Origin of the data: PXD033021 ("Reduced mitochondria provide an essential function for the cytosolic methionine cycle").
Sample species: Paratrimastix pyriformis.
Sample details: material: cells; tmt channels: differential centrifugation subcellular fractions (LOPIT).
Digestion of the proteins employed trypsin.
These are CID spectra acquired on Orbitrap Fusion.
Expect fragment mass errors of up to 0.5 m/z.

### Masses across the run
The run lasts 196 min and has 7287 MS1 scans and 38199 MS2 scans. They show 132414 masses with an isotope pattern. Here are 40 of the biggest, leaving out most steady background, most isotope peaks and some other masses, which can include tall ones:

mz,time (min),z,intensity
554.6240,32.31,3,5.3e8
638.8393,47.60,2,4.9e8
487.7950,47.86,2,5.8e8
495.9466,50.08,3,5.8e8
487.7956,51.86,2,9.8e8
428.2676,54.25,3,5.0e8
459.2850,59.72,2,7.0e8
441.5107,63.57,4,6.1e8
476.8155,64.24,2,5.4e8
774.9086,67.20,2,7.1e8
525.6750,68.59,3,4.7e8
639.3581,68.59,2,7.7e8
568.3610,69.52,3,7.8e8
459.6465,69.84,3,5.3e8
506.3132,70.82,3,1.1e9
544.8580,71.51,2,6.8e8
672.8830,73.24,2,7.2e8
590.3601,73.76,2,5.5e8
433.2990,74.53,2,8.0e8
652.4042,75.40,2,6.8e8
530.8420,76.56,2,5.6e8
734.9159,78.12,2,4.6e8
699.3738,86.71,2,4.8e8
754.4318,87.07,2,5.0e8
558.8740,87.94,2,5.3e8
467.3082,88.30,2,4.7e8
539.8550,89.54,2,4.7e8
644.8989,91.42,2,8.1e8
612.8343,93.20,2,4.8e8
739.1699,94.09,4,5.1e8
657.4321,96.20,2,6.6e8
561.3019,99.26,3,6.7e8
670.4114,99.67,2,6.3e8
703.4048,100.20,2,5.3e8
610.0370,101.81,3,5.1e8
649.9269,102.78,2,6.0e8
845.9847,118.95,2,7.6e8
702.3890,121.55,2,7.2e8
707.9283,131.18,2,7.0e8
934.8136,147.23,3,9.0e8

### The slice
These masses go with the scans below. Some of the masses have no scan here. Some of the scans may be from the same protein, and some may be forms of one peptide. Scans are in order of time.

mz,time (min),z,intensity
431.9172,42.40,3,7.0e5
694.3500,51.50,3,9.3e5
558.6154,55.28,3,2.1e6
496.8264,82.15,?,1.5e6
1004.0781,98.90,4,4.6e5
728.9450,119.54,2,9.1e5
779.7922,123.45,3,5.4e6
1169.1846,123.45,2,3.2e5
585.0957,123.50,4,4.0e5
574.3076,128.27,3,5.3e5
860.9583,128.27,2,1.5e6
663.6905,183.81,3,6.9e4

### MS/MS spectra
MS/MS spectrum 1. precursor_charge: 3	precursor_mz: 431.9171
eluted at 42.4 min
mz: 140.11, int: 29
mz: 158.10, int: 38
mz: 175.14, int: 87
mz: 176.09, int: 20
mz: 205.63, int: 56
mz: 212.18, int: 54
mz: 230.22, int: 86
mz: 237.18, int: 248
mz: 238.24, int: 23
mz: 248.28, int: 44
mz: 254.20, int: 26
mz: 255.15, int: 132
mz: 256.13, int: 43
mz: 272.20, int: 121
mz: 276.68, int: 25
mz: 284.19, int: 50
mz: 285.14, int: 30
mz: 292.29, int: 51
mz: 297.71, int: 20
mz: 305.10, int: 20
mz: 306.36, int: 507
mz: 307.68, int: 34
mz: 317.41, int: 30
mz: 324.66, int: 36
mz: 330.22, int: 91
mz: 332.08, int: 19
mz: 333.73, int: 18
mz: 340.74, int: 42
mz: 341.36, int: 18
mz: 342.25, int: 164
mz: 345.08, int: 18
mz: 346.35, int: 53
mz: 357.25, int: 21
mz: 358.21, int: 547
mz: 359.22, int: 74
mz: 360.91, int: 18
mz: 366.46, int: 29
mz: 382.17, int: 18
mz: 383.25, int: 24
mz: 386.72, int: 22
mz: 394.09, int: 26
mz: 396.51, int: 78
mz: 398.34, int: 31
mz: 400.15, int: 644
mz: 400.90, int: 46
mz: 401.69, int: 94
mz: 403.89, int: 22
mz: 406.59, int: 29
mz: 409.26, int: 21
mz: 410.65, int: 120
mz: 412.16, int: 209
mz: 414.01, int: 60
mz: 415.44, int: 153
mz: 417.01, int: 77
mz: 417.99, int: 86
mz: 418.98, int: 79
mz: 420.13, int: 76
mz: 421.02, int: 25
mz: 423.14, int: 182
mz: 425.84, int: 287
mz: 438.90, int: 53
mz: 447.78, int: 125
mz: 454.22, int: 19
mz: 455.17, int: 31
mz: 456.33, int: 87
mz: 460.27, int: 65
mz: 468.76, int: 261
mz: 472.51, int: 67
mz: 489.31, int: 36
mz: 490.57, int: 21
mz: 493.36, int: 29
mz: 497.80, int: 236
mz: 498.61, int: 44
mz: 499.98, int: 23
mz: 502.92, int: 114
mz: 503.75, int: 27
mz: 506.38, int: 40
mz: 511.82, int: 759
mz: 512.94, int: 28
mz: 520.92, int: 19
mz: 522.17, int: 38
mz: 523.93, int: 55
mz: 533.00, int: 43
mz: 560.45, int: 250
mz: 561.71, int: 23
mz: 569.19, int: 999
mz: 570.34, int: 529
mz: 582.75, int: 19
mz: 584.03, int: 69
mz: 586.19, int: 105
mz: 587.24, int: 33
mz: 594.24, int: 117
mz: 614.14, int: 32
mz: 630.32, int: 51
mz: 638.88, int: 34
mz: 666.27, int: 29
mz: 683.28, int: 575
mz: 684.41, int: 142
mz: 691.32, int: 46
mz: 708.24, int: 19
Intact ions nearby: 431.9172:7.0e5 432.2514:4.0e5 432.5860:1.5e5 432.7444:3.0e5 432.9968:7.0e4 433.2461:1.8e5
Possible peptides:
#1 [+229.1629]-QPRPWQPR (prob. 0.98)
From: Ribonucleases P/MRP protein subunit RPP25 (PAPYR_6540, A0ABQ8UJH5)
Matched peaks:
y1: 175.14
y2: 272.20
b3++: 306.36
a1: 330.22
y5++: 342.25
b1: 358.21
b1 isotope: 359.22
y3: 400.15
parent-H2O+++: 425.84
b5++: 447.78
b2: 455.17
y7++: 468.76
b6-H2O++: 502.92
b6++: 511.82
b7++: 560.45
y4: 586.19
y4 isotope: 587.24
b3-NH3: 594.24
y5: 683.28
y5 isotope: 684.41

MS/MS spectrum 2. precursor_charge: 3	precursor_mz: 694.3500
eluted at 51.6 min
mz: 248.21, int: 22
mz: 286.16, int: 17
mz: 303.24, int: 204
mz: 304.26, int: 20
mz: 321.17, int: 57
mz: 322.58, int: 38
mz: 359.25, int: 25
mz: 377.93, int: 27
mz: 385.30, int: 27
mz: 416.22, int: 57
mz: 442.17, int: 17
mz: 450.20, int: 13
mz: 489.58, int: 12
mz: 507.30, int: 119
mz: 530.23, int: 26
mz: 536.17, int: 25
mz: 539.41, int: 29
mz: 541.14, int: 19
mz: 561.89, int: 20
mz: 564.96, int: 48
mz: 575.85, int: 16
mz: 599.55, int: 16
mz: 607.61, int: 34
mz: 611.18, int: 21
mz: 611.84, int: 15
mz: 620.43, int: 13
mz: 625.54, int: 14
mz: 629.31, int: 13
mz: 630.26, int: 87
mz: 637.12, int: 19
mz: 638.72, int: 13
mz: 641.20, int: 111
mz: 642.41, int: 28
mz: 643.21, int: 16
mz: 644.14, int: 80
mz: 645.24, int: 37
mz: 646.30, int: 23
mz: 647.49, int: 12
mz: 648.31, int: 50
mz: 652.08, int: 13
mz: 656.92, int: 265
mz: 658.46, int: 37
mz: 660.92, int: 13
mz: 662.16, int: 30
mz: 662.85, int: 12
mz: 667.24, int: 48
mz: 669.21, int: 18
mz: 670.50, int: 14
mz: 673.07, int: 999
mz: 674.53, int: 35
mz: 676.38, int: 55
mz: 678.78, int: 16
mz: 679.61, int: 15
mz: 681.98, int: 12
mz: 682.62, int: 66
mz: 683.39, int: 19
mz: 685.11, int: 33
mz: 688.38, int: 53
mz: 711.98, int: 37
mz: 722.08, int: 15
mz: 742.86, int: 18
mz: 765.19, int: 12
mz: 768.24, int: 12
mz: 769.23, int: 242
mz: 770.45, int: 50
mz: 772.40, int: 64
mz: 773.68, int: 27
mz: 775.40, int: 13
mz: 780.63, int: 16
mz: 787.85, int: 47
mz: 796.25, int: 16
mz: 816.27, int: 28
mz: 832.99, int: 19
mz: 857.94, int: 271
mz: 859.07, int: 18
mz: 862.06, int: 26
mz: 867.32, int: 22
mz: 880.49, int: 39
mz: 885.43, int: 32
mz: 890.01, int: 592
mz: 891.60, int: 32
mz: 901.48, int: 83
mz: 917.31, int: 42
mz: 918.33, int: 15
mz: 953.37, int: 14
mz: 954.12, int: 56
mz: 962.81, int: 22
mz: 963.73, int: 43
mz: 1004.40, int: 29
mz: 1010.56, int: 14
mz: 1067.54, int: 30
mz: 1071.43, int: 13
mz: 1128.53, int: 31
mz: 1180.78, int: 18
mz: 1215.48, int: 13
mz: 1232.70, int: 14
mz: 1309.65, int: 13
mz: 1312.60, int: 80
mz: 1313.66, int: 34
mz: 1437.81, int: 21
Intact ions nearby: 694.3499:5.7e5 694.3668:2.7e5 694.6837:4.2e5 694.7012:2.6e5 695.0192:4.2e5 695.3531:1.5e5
Possible peptides:
#1 [+229.1629]-EGPQQPSGGLEQHGQFR (prob. 0.99)
From: Ribonucleases P/MRP protein subunit RPP25 (PAPYR_6540, A0ABQ8UJH5)
Matched peaks:
b1: 359.25
b2: 416.22
y4: 507.30
y9++: 536.17
y10++: 564.96
b4: 641.20
y5: 644.14
y5 isotope: 645.24
y12++: 656.92
b5: 769.23
y6: 772.40
b13++: 787.85
y16++: 862.06
b15++: 880.49
y7: 901.48
b16++: 954.12
b9: 1067.54
y10: 1128.53
y12: 1312.60
y12 isotope: 1313.66
b12: 1437.81

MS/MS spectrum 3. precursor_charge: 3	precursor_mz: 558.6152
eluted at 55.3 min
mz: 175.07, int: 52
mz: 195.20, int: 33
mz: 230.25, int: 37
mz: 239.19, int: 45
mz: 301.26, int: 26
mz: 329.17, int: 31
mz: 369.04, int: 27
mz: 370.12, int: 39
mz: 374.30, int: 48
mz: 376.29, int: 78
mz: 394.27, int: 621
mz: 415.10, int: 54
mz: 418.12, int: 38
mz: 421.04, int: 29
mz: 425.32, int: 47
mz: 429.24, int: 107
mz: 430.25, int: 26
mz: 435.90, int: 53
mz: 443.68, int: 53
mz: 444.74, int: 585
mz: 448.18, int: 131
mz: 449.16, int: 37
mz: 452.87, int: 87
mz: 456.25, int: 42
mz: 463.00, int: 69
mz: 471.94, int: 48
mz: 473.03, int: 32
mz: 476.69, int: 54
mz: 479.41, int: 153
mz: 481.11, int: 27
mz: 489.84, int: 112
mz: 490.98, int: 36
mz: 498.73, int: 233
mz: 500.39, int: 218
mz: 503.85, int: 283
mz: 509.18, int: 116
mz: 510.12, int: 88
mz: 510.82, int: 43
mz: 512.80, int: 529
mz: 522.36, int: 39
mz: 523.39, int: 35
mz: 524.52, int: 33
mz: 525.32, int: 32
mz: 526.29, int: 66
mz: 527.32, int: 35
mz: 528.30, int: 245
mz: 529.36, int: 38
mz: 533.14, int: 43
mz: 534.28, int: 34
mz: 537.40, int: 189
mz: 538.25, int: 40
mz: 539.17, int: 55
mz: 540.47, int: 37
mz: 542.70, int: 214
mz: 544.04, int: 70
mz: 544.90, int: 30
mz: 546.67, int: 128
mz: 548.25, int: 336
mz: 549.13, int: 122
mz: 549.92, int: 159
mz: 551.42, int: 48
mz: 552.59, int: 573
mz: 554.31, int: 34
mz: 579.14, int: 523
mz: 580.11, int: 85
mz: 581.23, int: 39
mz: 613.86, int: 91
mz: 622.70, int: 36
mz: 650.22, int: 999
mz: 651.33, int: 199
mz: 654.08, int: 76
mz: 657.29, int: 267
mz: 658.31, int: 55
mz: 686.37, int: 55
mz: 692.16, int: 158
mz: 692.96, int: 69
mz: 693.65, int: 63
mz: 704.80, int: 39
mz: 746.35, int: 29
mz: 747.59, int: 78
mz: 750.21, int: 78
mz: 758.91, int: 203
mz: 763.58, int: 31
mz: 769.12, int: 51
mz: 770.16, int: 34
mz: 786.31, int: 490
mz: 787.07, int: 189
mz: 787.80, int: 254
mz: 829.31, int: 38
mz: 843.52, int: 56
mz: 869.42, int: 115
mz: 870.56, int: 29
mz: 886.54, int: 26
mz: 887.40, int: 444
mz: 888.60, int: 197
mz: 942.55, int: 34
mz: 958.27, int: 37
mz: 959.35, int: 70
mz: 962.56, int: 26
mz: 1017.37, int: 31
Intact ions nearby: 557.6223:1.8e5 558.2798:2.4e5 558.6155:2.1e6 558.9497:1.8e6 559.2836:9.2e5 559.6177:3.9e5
Possible peptides:
#1 [+229.1629]-AQVEETHAMC[+57.0215]LR (prob. 0.99)
From: UDP-glycosyltransferase TURAN (PAPYR_6104, A0ABQ8ULF1)
Matched peaks:
y1: 175.07
y6++: 394.27
b2: 429.24
b2 isotope: 430.25
y7++: 444.74
y3: 448.18
y3 isotope: 449.16
y8-H2O++ or a3: 500.39
b7-H2O++: 503.85
y8++: 509.18
b7++: 512.80
b3: 528.30
b3 isotope: 529.36
b8++: 548.25
parent-H2O+++: 552.59
y4: 579.14
y4 isotope: 580.11
b9++: 613.86
y5: 650.22
y5 isotope: 651.33
b4: 657.29
b4 isotope: 658.31
b5: 786.31
b6-H2O: 869.42
b6-H2O isotope: 870.56
b6: 887.40
y8: 1017.37

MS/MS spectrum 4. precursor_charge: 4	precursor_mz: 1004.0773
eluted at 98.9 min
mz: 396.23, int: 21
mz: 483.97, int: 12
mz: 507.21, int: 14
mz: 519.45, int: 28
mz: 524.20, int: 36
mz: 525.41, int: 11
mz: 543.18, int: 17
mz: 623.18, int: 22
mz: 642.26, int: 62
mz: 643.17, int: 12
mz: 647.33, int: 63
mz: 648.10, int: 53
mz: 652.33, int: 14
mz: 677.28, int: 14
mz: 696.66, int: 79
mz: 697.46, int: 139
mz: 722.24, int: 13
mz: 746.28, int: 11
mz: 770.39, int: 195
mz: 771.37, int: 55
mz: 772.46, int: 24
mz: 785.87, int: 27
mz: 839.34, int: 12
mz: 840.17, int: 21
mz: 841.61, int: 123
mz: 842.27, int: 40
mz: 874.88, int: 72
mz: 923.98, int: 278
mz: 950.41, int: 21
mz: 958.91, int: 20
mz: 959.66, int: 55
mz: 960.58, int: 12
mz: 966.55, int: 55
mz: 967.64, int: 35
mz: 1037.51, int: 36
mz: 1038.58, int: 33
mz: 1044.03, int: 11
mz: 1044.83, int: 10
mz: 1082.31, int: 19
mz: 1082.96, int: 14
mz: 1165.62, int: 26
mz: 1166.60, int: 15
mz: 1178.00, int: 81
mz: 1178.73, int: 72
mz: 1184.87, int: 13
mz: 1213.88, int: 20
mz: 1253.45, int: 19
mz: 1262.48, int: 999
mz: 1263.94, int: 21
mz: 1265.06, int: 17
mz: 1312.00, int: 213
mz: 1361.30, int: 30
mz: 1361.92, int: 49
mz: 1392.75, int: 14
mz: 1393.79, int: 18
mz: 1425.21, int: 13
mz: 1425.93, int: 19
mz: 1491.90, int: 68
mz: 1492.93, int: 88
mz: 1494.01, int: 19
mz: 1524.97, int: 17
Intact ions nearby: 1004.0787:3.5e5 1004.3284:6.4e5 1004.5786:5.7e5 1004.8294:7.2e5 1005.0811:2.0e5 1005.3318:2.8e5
Possible peptides:
#1 [+229.1629]-QNAVQPVAQQVVPAPVAAVAPAPAPAAPVAPAGRPPRPR (prob. 0.90)
From: Ribonucleases P/MRP protein subunit RPP25 (PAPYR_6540, A0ABQ8UJH5)
Matched peaks:
b4: 642.26
b4 isotope: 643.17
b10++: 647.33
b5: 770.39
b5 isotope: 771.37
y27+++: 841.61
y19++: 923.98
b7: 966.55
b7 isotope: 967.64
b8: 1037.51
b9: 1165.62
b9 isotope: 1166.60
y25++: 1178.00
b11: 1392.75
y15-NH3: 1492.93
y15-NH3 isotope: 1494.01

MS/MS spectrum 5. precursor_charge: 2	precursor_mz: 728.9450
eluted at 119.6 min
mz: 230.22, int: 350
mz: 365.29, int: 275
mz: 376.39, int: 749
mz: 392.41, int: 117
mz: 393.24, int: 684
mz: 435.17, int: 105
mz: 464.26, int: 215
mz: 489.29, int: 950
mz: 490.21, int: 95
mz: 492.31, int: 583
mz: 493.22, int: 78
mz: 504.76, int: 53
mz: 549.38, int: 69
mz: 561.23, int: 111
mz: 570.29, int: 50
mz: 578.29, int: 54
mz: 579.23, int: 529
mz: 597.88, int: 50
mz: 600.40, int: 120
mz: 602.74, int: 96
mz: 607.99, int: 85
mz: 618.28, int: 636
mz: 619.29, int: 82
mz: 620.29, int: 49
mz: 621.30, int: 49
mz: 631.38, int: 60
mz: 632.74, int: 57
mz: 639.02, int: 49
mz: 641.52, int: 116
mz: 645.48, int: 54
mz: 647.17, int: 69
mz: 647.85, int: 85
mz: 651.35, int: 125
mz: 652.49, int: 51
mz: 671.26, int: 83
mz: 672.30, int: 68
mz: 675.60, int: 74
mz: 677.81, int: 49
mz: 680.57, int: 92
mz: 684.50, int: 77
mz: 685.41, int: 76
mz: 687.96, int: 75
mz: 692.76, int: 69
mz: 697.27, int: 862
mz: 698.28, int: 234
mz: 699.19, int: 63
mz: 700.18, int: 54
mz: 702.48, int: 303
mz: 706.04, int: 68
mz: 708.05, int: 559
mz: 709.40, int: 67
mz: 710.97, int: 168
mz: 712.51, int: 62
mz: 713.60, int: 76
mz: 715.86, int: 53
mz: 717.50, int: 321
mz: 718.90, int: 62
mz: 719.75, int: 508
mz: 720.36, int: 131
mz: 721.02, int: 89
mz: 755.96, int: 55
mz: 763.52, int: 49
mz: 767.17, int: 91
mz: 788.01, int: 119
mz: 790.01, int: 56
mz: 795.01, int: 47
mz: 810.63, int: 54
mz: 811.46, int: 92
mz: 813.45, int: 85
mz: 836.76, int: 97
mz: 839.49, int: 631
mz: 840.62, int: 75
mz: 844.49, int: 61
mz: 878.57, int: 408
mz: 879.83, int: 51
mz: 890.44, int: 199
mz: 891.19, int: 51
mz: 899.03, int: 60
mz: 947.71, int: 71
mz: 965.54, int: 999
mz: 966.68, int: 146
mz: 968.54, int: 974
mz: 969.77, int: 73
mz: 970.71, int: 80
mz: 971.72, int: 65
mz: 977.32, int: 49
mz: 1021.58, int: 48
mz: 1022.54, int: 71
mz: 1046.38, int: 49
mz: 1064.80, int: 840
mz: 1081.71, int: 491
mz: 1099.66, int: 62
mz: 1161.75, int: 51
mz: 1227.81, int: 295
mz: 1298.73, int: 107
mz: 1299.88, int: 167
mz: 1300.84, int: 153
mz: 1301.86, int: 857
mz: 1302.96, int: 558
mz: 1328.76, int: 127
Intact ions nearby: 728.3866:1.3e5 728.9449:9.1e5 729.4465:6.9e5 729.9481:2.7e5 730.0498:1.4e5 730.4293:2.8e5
Possible peptides:
#1 [+229.1629]-YVSFIEIK[+229.1629] (prob. 0.99)
From: Ribonucleases P/MRP protein subunit RPP25 (PAPYR_6540, A0ABQ8UJH5)
Matched peaks:
a1: 365.29
y1: 376.39
b1: 393.24
a2: 464.26
y2: 489.29
y2 isotope: 490.21
b2: 492.31
b2 isotope: 493.22
b3-H2O: 561.23
b3: 579.23
y3-H2O: 600.40
y3: 618.28
y3 isotope: 619.29
y4-H2O: 713.60
parent-H2O++: 719.75
a5: 811.46
b5: 839.49
b5 isotope: 840.62
y5: 878.57
y6-H2O: 947.71
y6: 965.54
y6 isotope: 966.68
b6: 968.54
y7: 1064.80
b7: 1081.71

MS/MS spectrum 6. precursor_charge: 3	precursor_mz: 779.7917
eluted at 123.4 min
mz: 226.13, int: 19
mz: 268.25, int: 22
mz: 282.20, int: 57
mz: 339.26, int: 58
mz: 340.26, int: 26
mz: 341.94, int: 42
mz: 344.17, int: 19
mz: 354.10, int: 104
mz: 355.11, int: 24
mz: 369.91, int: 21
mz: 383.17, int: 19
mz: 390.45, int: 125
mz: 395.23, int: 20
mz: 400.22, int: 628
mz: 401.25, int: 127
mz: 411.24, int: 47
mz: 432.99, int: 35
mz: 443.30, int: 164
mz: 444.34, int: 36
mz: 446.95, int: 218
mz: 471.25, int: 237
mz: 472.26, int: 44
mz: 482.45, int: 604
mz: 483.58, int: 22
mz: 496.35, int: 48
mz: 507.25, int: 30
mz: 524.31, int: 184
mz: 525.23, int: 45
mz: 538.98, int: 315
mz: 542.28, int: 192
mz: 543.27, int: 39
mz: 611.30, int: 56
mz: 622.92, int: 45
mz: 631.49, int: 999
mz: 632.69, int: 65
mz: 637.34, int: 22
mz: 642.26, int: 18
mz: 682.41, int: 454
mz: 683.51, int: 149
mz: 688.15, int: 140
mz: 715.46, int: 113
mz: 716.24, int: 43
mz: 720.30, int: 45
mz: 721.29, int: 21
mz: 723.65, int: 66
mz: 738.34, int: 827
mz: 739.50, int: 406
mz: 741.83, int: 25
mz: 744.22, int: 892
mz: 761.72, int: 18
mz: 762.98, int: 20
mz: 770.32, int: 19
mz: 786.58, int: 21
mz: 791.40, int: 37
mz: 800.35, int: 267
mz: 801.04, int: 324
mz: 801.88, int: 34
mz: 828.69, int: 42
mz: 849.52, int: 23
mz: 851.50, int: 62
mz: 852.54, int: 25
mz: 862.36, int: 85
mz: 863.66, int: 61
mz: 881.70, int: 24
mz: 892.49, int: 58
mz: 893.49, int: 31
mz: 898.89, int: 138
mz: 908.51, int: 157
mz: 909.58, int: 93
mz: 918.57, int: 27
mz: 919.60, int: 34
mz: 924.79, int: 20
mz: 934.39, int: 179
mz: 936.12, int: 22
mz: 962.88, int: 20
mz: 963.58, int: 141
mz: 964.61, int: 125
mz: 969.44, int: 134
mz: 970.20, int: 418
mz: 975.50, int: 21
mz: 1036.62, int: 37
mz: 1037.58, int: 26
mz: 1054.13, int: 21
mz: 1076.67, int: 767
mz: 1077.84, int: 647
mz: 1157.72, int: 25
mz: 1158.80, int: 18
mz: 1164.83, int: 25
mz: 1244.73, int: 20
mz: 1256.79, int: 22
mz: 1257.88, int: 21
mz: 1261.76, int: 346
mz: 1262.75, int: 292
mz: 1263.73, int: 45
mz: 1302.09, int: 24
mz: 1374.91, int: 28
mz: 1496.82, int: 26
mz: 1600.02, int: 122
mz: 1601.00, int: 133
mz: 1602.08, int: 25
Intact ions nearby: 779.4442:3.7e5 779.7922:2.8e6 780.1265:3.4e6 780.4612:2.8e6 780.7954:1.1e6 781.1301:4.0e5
Possible peptides:
#1 [+229.1629]-GGVPAAPLALPQQGLPVAAPAGR (prob. 0.99)
From: Ribonucleases P/MRP protein subunit RPP25 (PAPYR_6540, A0ABQ8UJH5)
Matched peaks:
b2: 344.17
y8++: 369.91
b7++: 390.45
y4: 400.22
y4 isotope: 401.25
b3: 443.30
b3 isotope: 444.34
b8++: 446.95
y5: 471.25
y5 isotope: 472.26
b9++: 482.45
y6-H2O: 524.31
b10++: 538.98
y6: 542.28
y6 isotope: 543.27
b5: 611.30
y13++: 631.49
b6: 682.41
b6 isotope: 683.51
y14++: 688.15
b13++: 715.46
y15++: 723.65
y8: 738.34
y8 isotope: 739.50
b14++: 744.22
b15++: 800.35
y17++: 828.69
y9: 851.50
y9 isotope: 852.54
b8: 892.49
b8 isotope: 893.49
b17++: 898.89
y10: 908.51
y10 isotope: 909.58
b18++: 934.39
b9: 963.58
b19++: 969.44
y11: 1036.62
y11 isotope: 1037.58
b10: 1076.67
b10 isotope: 1077.84
y13: 1261.76
y13 isotope: 1262.75
y14: 1374.91
b15: 1600.02
b15 isotope: 1601.00

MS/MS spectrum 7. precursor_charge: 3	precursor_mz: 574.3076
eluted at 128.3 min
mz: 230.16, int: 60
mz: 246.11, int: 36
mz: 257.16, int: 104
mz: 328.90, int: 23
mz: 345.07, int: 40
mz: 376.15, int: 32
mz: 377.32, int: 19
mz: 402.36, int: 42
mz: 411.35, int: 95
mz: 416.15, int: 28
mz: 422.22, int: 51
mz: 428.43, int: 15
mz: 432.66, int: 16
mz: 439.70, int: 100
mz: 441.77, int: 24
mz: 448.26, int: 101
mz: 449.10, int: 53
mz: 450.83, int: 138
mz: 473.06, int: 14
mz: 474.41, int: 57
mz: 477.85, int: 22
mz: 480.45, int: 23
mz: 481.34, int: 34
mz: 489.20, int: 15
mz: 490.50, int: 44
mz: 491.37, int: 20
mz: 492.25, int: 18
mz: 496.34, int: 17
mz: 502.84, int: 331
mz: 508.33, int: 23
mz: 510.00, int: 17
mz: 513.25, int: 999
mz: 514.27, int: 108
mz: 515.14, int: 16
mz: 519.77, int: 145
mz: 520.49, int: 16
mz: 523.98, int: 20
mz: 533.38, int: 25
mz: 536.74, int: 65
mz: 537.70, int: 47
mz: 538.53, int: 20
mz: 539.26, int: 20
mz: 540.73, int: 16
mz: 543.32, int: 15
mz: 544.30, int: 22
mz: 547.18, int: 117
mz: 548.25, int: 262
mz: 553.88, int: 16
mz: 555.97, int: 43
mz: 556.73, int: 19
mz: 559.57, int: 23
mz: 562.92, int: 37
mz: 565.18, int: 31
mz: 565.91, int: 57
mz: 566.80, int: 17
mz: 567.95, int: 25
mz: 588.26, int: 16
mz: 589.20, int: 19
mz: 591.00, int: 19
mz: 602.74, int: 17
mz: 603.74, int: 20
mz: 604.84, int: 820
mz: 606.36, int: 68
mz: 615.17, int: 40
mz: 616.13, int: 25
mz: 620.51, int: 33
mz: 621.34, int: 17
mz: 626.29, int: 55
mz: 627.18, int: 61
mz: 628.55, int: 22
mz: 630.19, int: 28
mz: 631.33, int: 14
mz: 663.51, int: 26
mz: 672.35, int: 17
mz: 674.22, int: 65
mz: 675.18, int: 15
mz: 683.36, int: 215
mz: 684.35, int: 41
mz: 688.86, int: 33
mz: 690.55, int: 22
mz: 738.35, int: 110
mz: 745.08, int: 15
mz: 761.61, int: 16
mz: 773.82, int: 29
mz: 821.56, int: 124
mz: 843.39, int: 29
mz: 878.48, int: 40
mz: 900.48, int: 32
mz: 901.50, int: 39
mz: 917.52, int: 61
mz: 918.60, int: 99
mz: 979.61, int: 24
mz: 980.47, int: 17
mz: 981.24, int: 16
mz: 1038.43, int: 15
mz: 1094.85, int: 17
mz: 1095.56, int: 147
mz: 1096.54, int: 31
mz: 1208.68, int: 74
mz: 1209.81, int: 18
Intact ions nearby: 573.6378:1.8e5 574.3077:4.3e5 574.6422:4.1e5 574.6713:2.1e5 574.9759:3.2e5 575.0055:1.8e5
Possible peptides:
#1 [+229.1629]-VVDMFGC[+57.0215]GLPAVAR (prob. 0.99)
From: UDP-glycosyltransferase TURAN (PAPYR_6104, A0ABQ8ULF1)
Matched peaks:
y2: 246.11
y5++: 257.16
y3: 345.07
b5++ or b2-NH3: 411.35
y4: 416.15
y8++: 422.22
b6++: 439.70
y9++: 450.83
y5: 513.25
y5 isotope: 514.27
b7++: 519.77
b8++: 548.25
b9++: 604.84
y6: 626.29
y7: 683.36
y7 isotope: 684.35
b12++: 738.35
b5: 821.56
y8: 843.39
b6: 878.48
y9: 900.48
b8: 1095.56
b8 isotope: 1096.54
b9: 1208.68
b9 isotope: 1209.81

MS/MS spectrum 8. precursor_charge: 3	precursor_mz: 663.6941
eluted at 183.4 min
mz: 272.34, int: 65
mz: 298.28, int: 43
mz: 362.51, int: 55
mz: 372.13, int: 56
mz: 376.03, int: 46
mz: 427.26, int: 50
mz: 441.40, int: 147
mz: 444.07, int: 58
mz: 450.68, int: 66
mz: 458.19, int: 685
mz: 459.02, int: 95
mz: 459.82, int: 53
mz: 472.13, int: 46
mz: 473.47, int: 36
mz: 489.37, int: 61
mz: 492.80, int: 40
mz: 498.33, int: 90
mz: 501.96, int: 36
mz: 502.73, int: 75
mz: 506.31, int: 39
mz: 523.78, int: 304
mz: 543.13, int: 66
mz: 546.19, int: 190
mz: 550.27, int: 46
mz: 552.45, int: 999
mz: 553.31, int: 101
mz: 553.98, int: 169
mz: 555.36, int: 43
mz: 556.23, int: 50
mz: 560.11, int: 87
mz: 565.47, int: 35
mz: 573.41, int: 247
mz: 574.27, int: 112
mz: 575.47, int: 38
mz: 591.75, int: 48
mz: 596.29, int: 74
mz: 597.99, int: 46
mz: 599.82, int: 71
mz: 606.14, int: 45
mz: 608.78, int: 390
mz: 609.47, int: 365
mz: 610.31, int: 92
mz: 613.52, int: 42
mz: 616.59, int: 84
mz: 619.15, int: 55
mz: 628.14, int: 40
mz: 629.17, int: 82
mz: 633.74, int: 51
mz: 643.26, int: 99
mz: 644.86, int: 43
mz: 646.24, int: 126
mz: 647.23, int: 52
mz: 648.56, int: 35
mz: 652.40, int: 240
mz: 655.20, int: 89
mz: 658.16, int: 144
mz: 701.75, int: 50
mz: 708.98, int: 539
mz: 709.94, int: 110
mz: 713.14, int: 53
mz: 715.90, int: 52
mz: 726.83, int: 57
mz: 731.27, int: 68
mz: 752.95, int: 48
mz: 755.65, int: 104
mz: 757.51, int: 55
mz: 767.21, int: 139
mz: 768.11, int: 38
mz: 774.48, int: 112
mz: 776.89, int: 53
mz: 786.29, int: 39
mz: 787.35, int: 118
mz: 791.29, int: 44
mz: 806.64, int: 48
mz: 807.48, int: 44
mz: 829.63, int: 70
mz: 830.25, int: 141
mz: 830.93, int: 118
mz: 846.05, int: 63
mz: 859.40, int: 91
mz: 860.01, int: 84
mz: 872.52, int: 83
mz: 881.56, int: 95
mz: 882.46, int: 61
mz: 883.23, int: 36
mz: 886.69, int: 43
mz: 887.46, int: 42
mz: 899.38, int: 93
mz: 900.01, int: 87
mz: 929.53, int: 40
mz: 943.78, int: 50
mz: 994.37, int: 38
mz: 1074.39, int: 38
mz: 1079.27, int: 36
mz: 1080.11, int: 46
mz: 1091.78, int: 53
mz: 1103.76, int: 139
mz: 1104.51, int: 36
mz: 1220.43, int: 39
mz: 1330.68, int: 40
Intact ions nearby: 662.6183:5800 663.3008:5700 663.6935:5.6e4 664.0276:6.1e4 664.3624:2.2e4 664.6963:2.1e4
Possible peptides:
#1 [+229.1629]-ELADQIFGLLSDWPR (prob. 0.99)
From: UDP-glycosyltransferase TURAN (PAPYR_6104, A0ABQ8ULF1)
Matched peaks:
y3: 458.19
y3 isotope: 459.02
b7++: 523.78
y9++: 546.19
b8++: 552.45
y4: 573.41
y4 isotope: 574.27
b9++: 608.78
y5-NH3: 643.26
b11++: 708.98
b13++: 859.40
b6-H2O: 881.56
b6 or b14-H2O++: 899.38
b8: 1103.76

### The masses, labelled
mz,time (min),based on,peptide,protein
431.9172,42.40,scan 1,[+229.1629]-QPRPWQPR,Ribonucleases P/MRP protein subunit RPP25 (A0ABQ8UJH5)
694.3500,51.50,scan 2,[+229.1629]-EGPQQPSGGLEQHGQFR,Ribonucleases P/MRP protein subunit RPP25 (A0ABQ8UJH5)
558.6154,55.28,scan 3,[+229.1629]-AQVEETHAMC[+57.0215]LR,UDP-glycosyltransferase TURAN (A0ABQ8ULF1)
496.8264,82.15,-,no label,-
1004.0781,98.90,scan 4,[+229.1629]-QNAVQPVAQQVVPAPVAAVAPAPAPAAPVAPAGRPPRPR,Ribonucleases P/MRP protein subunit RPP25 (A0ABQ8UJH5)
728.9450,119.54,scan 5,[+229.1629]-YVSFIEIK[+229.1629],Ribonucleases P/MRP protein subunit RPP25 (A0ABQ8UJH5)
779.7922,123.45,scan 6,[+229.1629]-GGVPAAPLALPQQGLPVAAPAGR,Ribonucleases P/MRP protein subunit RPP25 (A0ABQ8UJH5)
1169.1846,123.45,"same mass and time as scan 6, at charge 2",[+229.1629]-GGVPAAPLALPQQGLPVAAPAGR,Ribonucleases P/MRP protein subunit RPP25 (A0ABQ8UJH5)
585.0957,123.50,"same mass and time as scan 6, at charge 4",[+229.1629]-GGVPAAPLALPQQGLPVAAPAGR,Ribonucleases P/MRP protein subunit RPP25 (A0ABQ8UJH5)
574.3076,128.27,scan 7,[+229.1629]-VVDMFGC[+57.0215]GLPAVAR,UDP-glycosyltransferase TURAN (A0ABQ8ULF1)
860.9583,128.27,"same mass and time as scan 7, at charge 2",[+229.1629]-VVDMFGC[+57.0215]GLPAVAR,UDP-glycosyltransferase TURAN (A0ABQ8ULF1)
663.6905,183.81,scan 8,[+229.1629]-ELADQIFGLLSDWPR,UDP-glycosyltransferase TURAN (A0ABQ8ULF1)

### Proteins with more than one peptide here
- Scans 1, 2, 4, 5 and 6: 5 peptides of Ribonucleases P/MRP protein subunit RPP25 (PAPYR_6540, A0ABQ8UJH5). These scans cover residues 116-123, 154-200, 216-238 and 246-262 of its 266 residues.
- Scans 3, 7 and 8: 3 peptides of UDP-glycosyltransferase TURAN (PAPYR_6104, A0ABQ8ULF1). These scans cover residues 248-259, 407-420 and 442-456 of its 505 residues.